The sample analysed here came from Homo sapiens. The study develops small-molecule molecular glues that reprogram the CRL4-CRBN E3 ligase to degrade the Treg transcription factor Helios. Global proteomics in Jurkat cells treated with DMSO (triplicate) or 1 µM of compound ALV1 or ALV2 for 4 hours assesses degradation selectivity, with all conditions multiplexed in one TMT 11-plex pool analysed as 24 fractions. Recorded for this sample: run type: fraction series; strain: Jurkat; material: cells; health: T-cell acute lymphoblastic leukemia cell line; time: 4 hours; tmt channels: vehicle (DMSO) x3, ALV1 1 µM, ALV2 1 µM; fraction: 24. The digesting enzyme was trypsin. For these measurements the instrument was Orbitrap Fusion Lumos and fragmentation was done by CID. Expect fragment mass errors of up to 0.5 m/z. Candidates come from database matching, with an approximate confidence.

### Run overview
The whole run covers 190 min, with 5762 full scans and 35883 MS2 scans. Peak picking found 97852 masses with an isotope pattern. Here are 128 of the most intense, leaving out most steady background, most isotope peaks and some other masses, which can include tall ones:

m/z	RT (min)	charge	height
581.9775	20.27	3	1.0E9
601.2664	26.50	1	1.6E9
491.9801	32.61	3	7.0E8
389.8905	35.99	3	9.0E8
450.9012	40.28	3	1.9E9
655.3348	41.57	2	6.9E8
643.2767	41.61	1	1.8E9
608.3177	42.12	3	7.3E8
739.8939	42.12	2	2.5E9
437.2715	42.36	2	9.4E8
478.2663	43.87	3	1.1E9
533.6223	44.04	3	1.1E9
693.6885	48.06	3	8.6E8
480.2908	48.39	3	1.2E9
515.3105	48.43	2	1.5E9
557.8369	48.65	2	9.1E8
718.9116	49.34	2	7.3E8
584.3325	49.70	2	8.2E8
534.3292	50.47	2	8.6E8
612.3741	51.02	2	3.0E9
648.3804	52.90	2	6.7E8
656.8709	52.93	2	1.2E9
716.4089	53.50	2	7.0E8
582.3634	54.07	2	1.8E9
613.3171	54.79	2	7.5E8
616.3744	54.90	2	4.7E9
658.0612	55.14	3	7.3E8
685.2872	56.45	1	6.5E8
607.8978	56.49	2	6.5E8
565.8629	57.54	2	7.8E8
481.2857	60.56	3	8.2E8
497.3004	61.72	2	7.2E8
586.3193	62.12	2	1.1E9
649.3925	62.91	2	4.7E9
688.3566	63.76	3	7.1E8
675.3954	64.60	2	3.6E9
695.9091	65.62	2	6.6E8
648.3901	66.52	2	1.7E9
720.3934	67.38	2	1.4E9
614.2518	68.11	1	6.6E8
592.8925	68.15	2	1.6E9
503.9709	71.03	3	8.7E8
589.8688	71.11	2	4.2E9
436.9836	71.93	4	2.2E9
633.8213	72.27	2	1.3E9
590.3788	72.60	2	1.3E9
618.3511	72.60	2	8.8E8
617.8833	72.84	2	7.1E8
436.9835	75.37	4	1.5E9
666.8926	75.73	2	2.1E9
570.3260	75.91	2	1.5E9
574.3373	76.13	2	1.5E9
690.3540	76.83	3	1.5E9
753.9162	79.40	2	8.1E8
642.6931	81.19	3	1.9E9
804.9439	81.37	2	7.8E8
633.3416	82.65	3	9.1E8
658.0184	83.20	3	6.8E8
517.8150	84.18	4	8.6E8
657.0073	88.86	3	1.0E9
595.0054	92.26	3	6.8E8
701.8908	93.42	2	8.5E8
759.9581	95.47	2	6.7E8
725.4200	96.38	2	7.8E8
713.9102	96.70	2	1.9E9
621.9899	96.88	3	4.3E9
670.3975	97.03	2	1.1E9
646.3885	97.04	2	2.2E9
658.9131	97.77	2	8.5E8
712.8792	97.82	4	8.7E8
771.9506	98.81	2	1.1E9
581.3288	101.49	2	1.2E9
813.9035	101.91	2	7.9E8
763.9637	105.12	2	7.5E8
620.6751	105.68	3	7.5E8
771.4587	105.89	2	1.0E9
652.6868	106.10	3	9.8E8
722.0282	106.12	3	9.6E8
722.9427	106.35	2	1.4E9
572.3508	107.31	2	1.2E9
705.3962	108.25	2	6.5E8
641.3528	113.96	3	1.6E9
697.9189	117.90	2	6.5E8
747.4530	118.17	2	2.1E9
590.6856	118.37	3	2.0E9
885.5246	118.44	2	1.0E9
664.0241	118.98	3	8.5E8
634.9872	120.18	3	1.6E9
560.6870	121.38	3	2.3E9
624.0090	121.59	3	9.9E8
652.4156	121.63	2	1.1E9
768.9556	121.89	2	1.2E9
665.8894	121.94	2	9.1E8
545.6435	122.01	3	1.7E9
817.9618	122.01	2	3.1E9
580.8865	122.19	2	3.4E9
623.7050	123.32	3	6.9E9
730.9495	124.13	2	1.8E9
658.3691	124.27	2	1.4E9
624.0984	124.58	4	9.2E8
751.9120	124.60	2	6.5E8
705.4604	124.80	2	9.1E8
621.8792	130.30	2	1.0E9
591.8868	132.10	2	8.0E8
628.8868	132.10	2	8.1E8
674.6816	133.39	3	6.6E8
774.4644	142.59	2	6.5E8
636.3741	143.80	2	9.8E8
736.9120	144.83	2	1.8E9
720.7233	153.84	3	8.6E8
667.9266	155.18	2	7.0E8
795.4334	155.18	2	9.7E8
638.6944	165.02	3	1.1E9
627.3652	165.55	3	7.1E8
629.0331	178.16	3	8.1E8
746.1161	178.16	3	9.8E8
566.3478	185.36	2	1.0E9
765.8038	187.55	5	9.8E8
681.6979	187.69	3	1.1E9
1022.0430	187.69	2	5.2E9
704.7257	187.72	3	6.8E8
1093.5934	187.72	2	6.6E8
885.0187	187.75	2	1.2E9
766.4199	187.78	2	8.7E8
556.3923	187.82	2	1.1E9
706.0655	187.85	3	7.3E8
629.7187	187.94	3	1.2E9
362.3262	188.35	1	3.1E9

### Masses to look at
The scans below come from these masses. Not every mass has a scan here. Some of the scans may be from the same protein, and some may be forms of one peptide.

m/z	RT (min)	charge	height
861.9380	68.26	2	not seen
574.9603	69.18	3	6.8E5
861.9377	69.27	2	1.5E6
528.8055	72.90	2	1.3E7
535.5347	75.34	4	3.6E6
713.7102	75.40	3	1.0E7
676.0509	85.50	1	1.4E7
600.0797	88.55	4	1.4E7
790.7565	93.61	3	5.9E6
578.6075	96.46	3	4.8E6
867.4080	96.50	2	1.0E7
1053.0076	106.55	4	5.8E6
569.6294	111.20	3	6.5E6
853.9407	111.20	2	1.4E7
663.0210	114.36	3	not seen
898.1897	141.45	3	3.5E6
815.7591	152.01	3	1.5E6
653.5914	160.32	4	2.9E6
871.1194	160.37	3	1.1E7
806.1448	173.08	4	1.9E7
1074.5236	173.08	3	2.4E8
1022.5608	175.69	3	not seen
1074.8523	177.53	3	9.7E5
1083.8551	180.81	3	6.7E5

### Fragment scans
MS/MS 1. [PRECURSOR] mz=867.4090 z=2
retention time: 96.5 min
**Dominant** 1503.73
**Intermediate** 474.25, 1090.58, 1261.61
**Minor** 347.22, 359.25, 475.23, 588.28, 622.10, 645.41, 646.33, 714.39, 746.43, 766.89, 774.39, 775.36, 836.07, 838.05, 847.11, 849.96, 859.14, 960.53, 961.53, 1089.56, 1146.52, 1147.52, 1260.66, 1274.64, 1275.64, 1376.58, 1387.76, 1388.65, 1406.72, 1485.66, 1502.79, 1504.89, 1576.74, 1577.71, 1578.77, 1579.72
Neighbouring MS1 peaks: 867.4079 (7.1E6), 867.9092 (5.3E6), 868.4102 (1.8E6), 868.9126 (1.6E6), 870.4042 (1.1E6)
What each peak is: 347.22 y(3) +N(deam)GR, 645.41 y(6) +GQI, 1260.66 y(11), 359.25 b(1) +(tmt)-E, 474.25 b(2) +D, 1089.56 b(7), 1274.64 b(9) +GQ, 1387.76 b(10) +I, 1502.79 b(11) +N(deam), 1485.66 b(11)-NH3, 746.43 a(5), 475.23 b(2) 13C, 646.33 y(6) 13C
Hits:
* (tmt)-EDGGWWEGQIN(deam)GR - 95%

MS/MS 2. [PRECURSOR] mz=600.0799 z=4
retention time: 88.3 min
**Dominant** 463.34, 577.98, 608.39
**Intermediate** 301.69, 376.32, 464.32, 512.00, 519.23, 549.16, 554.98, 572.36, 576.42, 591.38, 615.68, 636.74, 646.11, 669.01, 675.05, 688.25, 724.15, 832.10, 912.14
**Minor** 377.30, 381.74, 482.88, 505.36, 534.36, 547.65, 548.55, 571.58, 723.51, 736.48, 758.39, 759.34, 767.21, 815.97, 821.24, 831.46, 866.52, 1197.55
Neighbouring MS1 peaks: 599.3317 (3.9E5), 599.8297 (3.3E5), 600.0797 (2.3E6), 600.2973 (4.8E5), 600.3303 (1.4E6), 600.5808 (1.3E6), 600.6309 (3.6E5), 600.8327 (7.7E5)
What each peak is: 376.32 y(1) +K(tmt), 463.34 y(2) +S, 576.42 y(3) +I, 736.48 y(4) +C(cam), 547.65 y(12) 3+, 572.36 b(3) +(tmt)-NLD, 758.39 b(5) +AD, 688.25 b(10) 2+, 723.51 b(11) 2+ +A, 482.88 b(11) 3+, 767.21 b(12) 2+ +S, 512.00 b(12) 3+, 831.46 b(13) 2+ +E, 554.98 b(13) 3+, 608.39 b(14) 3+ +C(cam), 646.11 b(15) 3+ +I, 675.05 b(16) 3+ +S, 377.30 y(1) 13C, 464.32 y(2) 13C, 759.34 b(5) 13C
Hits:
* (tmt)-NLDADLLRPHASEC(cam)ISK(tmt) - 99%

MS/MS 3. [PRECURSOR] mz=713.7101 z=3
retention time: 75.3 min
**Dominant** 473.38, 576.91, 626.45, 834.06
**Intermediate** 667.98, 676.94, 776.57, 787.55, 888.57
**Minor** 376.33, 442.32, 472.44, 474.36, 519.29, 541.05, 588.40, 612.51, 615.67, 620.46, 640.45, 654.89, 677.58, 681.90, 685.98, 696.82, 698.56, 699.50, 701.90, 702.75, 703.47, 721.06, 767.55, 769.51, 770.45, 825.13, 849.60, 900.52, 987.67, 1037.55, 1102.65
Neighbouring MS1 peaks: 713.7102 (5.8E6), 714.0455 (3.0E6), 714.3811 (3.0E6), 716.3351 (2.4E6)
What each peak is: 376.33 y(1) +K(tmt), 473.38 y(2) +P, 588.40 y(3) +D, 787.55 y(5) +AQ, 888.57 y(6) +T, 987.67 y(7) +V, 1102.65 y(8) +D, 620.46 y(9) 2+ +H, 685.98 y(10) 2+ +M, 849.60 y(13) 2+ +VVE, 442.32 b(2) +(tmt)-PD, 640.45 b(4) +VV, 769.51 b(5) +E, 900.52 b(6) +M, 1037.55 b(7) +H, 519.29 b(7) 2+, 576.91 b(8) 2+ +D, 626.45 b(9) 2+ +V, 776.57 b(12) 2+ +TAQ, 834.06 b(13) 2+ +D, 699.50 y(4)-NH3, 667.98 b(10)-H2O 2+, 703.47 b(11)-H2O 2+, 767.55 b(12)-H2O 2+, 676.94 b(10) 2+ or y(10)-H2O 2+, 474.36 y(2) 13C
Hits:
* (tmt)-PDVVEMHDVTAQDPK(tmt) - 99%

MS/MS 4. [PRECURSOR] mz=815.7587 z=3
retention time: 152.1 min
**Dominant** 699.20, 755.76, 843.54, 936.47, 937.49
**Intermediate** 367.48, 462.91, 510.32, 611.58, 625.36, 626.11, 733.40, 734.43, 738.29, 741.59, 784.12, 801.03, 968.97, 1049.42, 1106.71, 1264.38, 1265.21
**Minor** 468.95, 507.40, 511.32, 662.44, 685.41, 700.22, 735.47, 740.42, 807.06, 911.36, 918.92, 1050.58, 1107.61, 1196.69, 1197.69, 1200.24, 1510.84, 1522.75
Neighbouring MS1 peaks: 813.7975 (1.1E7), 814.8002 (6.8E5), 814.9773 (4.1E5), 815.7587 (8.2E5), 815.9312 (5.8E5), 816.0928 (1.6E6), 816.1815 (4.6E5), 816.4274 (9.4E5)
What each peak is: 510.32 y(4), 625.36 y(5) +D, 740.42 y(6) +D, 936.47 y(8) +PV, 468.95 y(8) 2+, 1049.42 y(9) +L, 1196.69 y(10) +F, 462.91 b(6) 2+, 699.20 b(10) 2+, 755.76 b(11) 2+ +L, 911.36 b(14) 2+ +PVD, 968.97 b(15) 2+ +D, 937.49 y(8) 13C, 1050.58 y(9) 13C
Hits:
* (tmt)-RPTPQDS(fo)PIFLPVDDTSFR - 35%

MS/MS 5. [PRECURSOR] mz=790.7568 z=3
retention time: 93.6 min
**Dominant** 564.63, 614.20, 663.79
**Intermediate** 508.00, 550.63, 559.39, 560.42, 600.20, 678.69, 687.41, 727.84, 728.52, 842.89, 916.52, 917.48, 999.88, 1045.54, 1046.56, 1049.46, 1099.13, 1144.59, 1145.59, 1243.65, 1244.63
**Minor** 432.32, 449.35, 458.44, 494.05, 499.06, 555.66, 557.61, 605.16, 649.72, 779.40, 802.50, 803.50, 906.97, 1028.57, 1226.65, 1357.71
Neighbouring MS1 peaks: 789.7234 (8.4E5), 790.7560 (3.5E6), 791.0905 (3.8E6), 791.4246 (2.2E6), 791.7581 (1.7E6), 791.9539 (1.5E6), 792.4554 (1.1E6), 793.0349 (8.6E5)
What each peak is: 559.39 y(5), 687.41 y(6) +Q, 802.50 y(7) +D, 916.52 y(8) +N, 1045.54 y(9) +E, 1144.59 y(10) +V, 1243.65 y(11) +V, 560.42 b(3) +MAK(tmt), 458.44 b(6) 2+ +PEE, 508.00 b(7) 2+ +V, 564.63 b(8) 2+ +L, 614.20 b(9) 2+ +V, 663.79 b(10) 2+ +V, 727.84 b(11) 2+ +E, 842.89 b(13) 2+ +ND, 906.97 b(14) 2+ +Q, 999.88 b(16) 2+ +GE, 1049.46 b(17) 2+ +V, 1028.57 y(9)-NH3, 449.35 b(6)-H2O 2+, 1226.65 b(9) or y(11)-NH3, 917.48 y(8) 13C, 1046.56 y(9) 13C
Hits:
* MAK(tmt)PEEVLVVENDQGEVVR - 99%

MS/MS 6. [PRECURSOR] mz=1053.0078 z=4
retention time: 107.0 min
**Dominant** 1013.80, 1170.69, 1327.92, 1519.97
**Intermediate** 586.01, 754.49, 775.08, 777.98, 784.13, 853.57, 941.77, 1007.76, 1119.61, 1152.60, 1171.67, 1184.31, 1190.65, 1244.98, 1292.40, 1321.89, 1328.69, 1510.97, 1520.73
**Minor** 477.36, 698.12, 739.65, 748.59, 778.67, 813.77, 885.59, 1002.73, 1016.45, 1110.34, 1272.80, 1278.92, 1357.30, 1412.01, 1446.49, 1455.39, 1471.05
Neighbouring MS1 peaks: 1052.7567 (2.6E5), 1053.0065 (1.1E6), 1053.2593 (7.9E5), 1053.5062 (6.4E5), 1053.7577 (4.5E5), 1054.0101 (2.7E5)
What each peak is: no assignments
Hits: unknown

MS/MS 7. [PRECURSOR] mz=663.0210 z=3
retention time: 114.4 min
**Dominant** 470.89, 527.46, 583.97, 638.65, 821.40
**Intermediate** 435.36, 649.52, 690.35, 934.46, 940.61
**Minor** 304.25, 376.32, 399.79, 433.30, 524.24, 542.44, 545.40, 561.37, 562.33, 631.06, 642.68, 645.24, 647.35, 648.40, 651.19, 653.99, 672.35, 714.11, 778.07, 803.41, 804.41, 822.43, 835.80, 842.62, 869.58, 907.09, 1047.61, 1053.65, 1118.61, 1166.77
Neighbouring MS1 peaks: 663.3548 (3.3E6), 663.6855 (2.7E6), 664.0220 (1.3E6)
What each peak is: 304.25 y(2) +ER, 433.30 y(3) +E, 562.33 y(4) +Q(deam), 690.35 y(5) +Q, 821.40 y(6) +M, 934.46 y(7) +L, 1047.61 y(8) +L, 1118.61 y(9) +A, 542.44 b(3) +(tmt)-LAQ, 399.79 b(5) 2+ +QQ, 869.58 b(6) +A, 435.36 b(6) 2+, 940.61 b(7) +A, 470.89 b(7) 2+, 1053.65 b(8) +L, 527.46 b(8) 2+, 1166.77 b(9) +L, 583.97 b(9) 2+, 649.52 b(10) 2+ +M, 778.07 b(12) 2+ +QQ(deam), 842.62 b(13) 2+ +E, 907.09 b(14) 2+ +E, 672.35 y(5)-H2O, 803.41 y(6)-H2O, 822.43 y(6) 13C
Hits:
* (tmt)-LAQQQAALLMQQ(deam)EER - 75%
* (tmt)-LAQQQAALLMQ(deam)QEER - 25%

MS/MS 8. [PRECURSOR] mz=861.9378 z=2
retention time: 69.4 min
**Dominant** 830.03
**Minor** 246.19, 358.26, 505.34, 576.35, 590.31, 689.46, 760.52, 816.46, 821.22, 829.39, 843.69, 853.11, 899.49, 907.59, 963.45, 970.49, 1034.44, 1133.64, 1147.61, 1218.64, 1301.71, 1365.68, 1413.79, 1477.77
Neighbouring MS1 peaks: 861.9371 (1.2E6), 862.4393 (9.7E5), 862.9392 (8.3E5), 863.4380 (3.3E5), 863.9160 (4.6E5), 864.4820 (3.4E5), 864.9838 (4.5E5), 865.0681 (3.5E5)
What each peak is: 246.19 y(2) +AR, 590.31 y(6), 816.46 y(8) +PE, 358.26 b(1) +(tmt)-Q, 505.34 b(2) +F, 576.35 b(3) +A, 689.46 b(4) +L, 760.52 b(5) +A, 907.59 b(6) +M(ox), 1133.64 b(8) +PE, 1477.77 b(12), 853.11 precursor-H2O 2+
Hits:
* (tmt)-QFALAM(ox)PEATGDAR - 99%

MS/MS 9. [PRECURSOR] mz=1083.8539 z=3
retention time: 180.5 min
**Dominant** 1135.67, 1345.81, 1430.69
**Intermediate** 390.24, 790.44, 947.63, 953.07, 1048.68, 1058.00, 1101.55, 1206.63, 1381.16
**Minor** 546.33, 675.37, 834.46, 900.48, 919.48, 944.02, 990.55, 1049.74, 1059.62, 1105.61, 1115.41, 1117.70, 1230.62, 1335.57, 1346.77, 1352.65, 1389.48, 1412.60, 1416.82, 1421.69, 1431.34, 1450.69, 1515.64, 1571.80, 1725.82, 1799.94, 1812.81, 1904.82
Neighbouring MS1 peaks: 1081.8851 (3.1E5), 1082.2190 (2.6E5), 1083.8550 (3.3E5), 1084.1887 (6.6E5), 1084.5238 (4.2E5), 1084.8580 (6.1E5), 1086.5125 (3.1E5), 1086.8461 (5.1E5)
What each peak is: 390.24 y(3) +SQR, 546.33 y(5) +GV, 675.37 y(6) +E, 790.44 y(7) +D, 919.48 y(8) +E, 990.55 y(9) +A, 1105.61 y(10) +S(fo), 1206.63 y(11) +T, 1335.57 y(12) +E, 1450.69 y(13) +D, 1904.82 y(17), 953.07 y(17) 2+, 1058.00 y(19) 2+ +PL, 1101.55 y(20) 2+ +S, 834.46 b(5), 947.63 b(6) +L, 1048.68 b(7) +T, 1135.67 b(8) +S, 1345.81 b(10) +PL, 1571.80 b(12) +PE, 1799.94 b(14) +EV, 900.48 b(14) 2+, 1230.62 b(20) 2+, 1352.65 b(22) 2+ +DE, 1381.16 b(23) 2+ +G, 1430.69 b(24) 2+ +V, 944.02 y(17)-H2O 2+, 1117.70 b(8)-H2O, 1421.69 b(24)-H2O 2+, 1049.74 b(7) 13C, 1346.77 b(10) 13C
Hits:
* (tmt)-VLDNYLTSPLPEEVDETS(fo)AEDEGVSQR - 75%
* (tmt)-VLDNYLTSPLPEEVDET(fo)SAEDEGVSQR - 15%

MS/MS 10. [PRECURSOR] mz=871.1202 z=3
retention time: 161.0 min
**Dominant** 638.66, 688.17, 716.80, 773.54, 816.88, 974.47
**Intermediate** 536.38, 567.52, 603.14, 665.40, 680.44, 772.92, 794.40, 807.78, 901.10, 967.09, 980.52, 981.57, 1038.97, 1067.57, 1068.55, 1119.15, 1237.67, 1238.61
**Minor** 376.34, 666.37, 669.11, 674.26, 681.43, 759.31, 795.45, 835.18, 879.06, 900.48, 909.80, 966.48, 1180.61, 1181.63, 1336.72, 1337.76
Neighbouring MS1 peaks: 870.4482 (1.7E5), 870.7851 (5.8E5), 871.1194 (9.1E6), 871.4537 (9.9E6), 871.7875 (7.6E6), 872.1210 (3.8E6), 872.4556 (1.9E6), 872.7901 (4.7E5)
What each peak is: 376.34 y(1) +K(tmt), 536.38 y(2) +C(cam), 665.40 y(3) +E, 794.40 y(4) +E, 980.52 y(5) +W, 1067.57 y(6) +S, 1180.61 y(7) +L, 1237.67 y(8) +G, 1336.72 y(9) +V, 669.11 y(9) 2+, 966.48 y(16) 2+, 680.44 b(4), 567.52 b(9) 2+, 603.14 b(10) 2+ +A, 638.66 b(11) 2+ +A, 688.17 b(12) 2+ +V, 716.80 b(13) 2+ +G, 772.92 b(14) 2+ +L, 816.88 b(15) 2+ +S, 974.47 b(17) 2+ +WE, 1038.97 b(18) 2+ +E, 900.48 b(16)-H2O 2+, 666.37 y(3) 13C, 681.43 b(4) 13C, 795.45 y(4) 13C, 981.57 y(5) 13C, 1068.55 y(6) 13C, 1238.61 y(8) 13C, 1337.76 y(9) 13C
Hits:
* (tmt)-EAHLPPGAMAAVGLSWEEC(cam)K(tmt) - 99%

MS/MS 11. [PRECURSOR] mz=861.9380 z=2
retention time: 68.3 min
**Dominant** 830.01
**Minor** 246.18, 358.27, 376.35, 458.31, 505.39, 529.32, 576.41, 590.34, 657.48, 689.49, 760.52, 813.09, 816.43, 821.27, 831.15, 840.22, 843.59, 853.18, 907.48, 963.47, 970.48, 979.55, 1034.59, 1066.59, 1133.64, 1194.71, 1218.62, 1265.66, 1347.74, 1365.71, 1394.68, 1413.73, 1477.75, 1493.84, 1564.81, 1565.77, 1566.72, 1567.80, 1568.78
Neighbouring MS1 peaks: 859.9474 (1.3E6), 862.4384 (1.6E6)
The same precursor as scan 8. The peaks in common include that scan's b(4), b(5), b(6), b(8), b(12), y(2), y(6) and y(8).
What each peak is: 246.18 y(2) +AR, 590.34 y(6), 816.43 y(8) +PE, 358.27 b(1) +(tmt)-Q, 505.39 b(2) +F, 576.41 b(3) +A, 689.49 b(4) +L, 760.52 b(5) +A, 907.48 b(6) +M(ox), 1133.64 b(8) +PE, 1477.75 b(12), 853.18 precursor-H2O 2+
Hits:
* (tmt)-QFALAM(ox)PEATGDAR - 99%

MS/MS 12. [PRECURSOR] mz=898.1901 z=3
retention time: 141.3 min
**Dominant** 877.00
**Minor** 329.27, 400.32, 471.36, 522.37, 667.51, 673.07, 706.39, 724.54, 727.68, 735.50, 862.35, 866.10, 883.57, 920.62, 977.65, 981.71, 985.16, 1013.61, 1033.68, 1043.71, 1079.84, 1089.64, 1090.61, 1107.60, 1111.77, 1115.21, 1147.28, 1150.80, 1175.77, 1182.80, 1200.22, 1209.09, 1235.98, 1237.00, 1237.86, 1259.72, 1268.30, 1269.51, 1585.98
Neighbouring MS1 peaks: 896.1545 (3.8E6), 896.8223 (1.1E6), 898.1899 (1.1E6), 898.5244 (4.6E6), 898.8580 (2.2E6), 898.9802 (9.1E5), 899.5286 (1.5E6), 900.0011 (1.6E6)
What each peak is: 1111.77 y(22) 2+, 1147.28 y(23) 2+ +A, 1182.80 y(24) 2+ +A, 329.27 b(1) +(tmt)-V, 400.32 b(2) +A, 471.36 b(3) +A, 667.51 b(5) +PV, 724.54 b(6) +G, 920.62 b(8) +PV, 977.65 b(9) +G, 1175.77 b(11) +PT, 1585.98 b(15)
Hits:
* (tmt)-VAAPVGPVGPTPTVLPM(ox)GAPVPR(me)PR - 35%

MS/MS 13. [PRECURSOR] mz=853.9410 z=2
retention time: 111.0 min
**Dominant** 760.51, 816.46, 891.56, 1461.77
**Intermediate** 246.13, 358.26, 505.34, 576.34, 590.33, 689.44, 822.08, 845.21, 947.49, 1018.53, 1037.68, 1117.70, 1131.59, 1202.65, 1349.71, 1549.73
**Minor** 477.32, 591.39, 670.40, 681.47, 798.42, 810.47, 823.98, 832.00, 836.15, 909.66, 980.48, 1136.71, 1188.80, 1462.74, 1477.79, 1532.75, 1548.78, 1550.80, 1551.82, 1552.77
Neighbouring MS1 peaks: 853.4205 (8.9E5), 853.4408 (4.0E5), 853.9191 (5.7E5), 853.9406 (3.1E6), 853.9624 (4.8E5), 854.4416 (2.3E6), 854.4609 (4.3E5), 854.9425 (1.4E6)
Compared with scan 8, the neutral mass is about 15.99 Da lighter. Shared peaks include scan 8's b(1), b(2), b(3), b(4), b(5), y(2), y(6) and y(8). Shifted by that mass: that scan's b(6) to 891.56, b(8) to 1117.70, b(12) to 1461.77.
What each peak is: 246.13 y(2) +AR, 590.33 y(6), 816.46 y(8) +PE, 947.49 y(9) +M, 1018.53 y(10) +A, 1131.59 y(11) +L, 1202.65 y(12) +A, 1349.71 y(13) +F, 358.26 b(1) +(tmt)-Q, 505.34 b(2) +F, 576.34 b(3) +A, 689.44 b(4) +L, 760.51 b(5) +A, 891.56 b(6) +M, 1117.70 b(8) +PE, 1188.80 b(9) +A, 1461.77 b(12) +TGD, 1532.75 b(13) +A, 798.42 y(8)-H2O, 477.32 a(2), 845.21 precursor-H2O 2+, 591.39 y(6) 13C, 1462.74 b(12) 13C
Hits:
* (tmt)-QFALAMPEATGDAR - 99%

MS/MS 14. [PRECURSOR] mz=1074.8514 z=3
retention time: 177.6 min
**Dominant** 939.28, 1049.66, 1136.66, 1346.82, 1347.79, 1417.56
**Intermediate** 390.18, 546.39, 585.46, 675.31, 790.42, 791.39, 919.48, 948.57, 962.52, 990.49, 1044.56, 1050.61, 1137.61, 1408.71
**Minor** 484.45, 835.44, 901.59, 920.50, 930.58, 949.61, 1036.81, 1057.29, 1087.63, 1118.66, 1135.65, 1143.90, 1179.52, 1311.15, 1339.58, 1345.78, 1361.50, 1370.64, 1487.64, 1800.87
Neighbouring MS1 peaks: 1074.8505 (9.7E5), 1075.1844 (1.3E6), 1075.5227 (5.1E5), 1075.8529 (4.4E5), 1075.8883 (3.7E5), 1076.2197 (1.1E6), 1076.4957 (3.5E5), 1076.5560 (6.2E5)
What each peak is: 390.18 y(3) +SQR, 546.39 y(5) +GV, 675.31 y(6) +E, 790.42 y(7) +D, 919.48 y(8) +E, 990.49 y(9) +A, 939.28 y(17) 2+, 1087.63 y(20) 2+ +SPL, 835.44 b(5), 948.57 b(6) +L, 1049.66 b(7) +T, 1136.66 b(8) +S, 1346.82 b(10) +PL, 1800.87 b(14), 1339.58 b(22) 2+, 1417.56 b(24) 2+ +GV, 930.58 b(6)-H2O, 1118.66 b(8)-H2O, 1143.90 b(19)-H2O 2+, 920.50 y(8) 13C, 949.61 b(6) 13C, 1050.61 b(7) 13C, 1137.61 b(8) 13C, 1347.79 b(10) 13C
Hits:
* (tmt)-VLDN(deam)YLTSPLPEEVDETSAEDEGVSQR - 80%

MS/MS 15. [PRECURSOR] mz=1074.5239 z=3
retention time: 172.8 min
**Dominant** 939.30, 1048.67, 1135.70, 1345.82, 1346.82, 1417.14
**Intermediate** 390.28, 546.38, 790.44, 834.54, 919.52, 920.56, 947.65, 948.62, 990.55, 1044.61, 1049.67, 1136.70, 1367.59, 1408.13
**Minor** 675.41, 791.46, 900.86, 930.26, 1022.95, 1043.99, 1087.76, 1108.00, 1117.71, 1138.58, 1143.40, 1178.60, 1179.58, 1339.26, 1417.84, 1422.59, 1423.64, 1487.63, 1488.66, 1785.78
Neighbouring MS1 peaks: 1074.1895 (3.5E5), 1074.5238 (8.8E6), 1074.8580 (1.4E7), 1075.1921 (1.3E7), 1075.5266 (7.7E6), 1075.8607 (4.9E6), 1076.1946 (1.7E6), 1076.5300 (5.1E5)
What each peak is: 390.28 y(3) +SQR, 546.38 y(5) +GV, 675.41 y(6) +E, 790.44 y(7) +D, 919.52 y(8) +E, 990.55 y(9) +A, 1178.60 y(11) +TS, 1422.59 y(13) +DE, 939.30 y(17) 2+, 1043.99 y(19) 2+ +PL, 1087.76 y(20) 2+ +S, 834.54 b(5), 947.65 b(6) +L, 1048.67 b(7) +T, 1135.70 b(8) +S, 1345.82 b(10) +PL, 900.86 b(14) 2+, 1022.95 b(16) 2+ +DE, 1367.59 b(23) 2+, 1417.14 b(24) 2+ +V, 1117.71 b(8)-H2O, 1143.40 b(19)-H2O 2+, 791.46 y(7) 13C, 920.56 y(8) 13C, 948.62 b(6) 13C, 1049.67 b(7) 13C, 1136.70 b(8) 13C, 1179.58 y(11) 13C, 1346.82 b(10) 13C, 1423.64 y(13) 13C
Hits:
* (tmt)-VLDNYLTSPLPEEVDETSAEDEGVSQR - 99%

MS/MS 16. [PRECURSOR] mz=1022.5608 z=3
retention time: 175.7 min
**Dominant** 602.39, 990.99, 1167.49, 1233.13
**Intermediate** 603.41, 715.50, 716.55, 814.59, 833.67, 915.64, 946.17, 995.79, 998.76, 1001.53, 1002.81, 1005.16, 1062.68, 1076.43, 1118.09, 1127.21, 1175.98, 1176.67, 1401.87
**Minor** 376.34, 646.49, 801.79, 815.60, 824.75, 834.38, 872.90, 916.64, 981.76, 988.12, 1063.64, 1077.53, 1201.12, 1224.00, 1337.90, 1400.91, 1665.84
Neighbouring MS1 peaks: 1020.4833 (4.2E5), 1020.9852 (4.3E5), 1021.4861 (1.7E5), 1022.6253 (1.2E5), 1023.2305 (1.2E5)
What each peak is: 376.34 y(1) +K(tmt), 602.39 y(3) +PE, 715.50 y(4) +L, 814.59 y(5) +V, 915.64 y(6) +T, 1062.68 y(7) +F, 1400.91 y(10) +PQL, 1176.67 b(6), 646.49 b(7) 2+ +D, 1665.84 b(11), 833.67 b(11) 2+, 946.17 b(13) 2+ +PQ, 1002.81 b(14) 2+ +L, 1076.43 b(15) 2+ +F, 1233.13 b(18) 2+ +TVL, 824.75 b(11)-H2O 2+, 872.90 b(12)-H2O 2+, 603.41 y(3) 13C, 716.55 y(4) 13C, 916.64 y(6) 13C, 1063.64 y(7) 13C
Hits:
* (tmt)-K(tmt)IEEAM(ox)DGSETPQLFTVLPEK(tmt) - 99%

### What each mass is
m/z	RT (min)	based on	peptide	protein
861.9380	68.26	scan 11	(tmt)-QFALAM(ox)PEATGDAR	CARS2
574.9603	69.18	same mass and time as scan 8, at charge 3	(tmt)-QFALAM(ox)PEATGDAR	CARS2
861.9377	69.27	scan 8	(tmt)-QFALAM(ox)PEATGDAR	CARS2
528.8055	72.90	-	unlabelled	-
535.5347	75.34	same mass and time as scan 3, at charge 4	(tmt)-PDVVEMHDVTAQDPK(tmt)	SF3B2
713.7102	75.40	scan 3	(tmt)-PDVVEMHDVTAQDPK(tmt)	SF3B2
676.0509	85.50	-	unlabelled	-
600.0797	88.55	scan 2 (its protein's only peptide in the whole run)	(tmt)-NLDADLLRPHASEC(cam)ISK(tmt)	HBS1L (rests on one peptide)
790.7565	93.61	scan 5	MAK(tmt)PEEVLVVENDQGEVVR	XPO1
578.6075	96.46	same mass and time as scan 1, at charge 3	(tmt)-EDGGWWEGQIN(deam)GR	SH3KBP1
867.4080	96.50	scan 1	(tmt)-EDGGWWEGQIN(deam)GR	SH3KBP1
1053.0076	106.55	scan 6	unlabelled	-
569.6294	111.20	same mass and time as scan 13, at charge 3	(tmt)-QFALAMPEATGDAR	CARS2
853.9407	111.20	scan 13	(tmt)-QFALAMPEATGDAR	CARS2
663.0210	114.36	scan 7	(tmt)-LAQQQAALLMQQ(deam)EER (site uncertain)	SF3B2
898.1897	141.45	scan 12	(tmt)-VAAPVGPVGPTPTVLPM(ox)GAPVPR(me)PR (only a guess)	SF3B2, if the peptide is right
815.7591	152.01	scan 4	(tmt)-RPTPQDS(fo)PIFLPVDDTSFR (only a guess)	FASN, if the peptide is right
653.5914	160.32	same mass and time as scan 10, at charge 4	(tmt)-EAHLPPGAMAAVGLSWEEC(cam)K(tmt)	FASN
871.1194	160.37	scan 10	(tmt)-EAHLPPGAMAAVGLSWEEC(cam)K(tmt)	FASN
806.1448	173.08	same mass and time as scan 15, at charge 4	(tmt)-VLDNYLTSPLPEEVDETSAEDEGVSQR	CLIC1
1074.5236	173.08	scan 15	(tmt)-VLDNYLTSPLPEEVDETSAEDEGVSQR	CLIC1
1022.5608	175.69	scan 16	(tmt)-K(tmt)IEEAM(ox)DGSETPQLFTVLPEK(tmt)	SF3B2
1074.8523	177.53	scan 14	(tmt)-VLDN(deam)YLTSPLPEEVDETSAEDEGVSQR (uncertain)	CLIC1, if the peptide is right
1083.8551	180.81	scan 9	(tmt)-VLDNYLTSPLPEEVDETS(fo)AEDEGVSQR (site uncertain)	CLIC1

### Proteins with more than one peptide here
- Scans 3, 7 and 16: 3 peptides of Splicing factor 3B subunit 2 (SF3B2, Q13435). These scans cover residues 149-163, 472-486 and 770-790 of its 895 residues. Scan 12 may belong here too.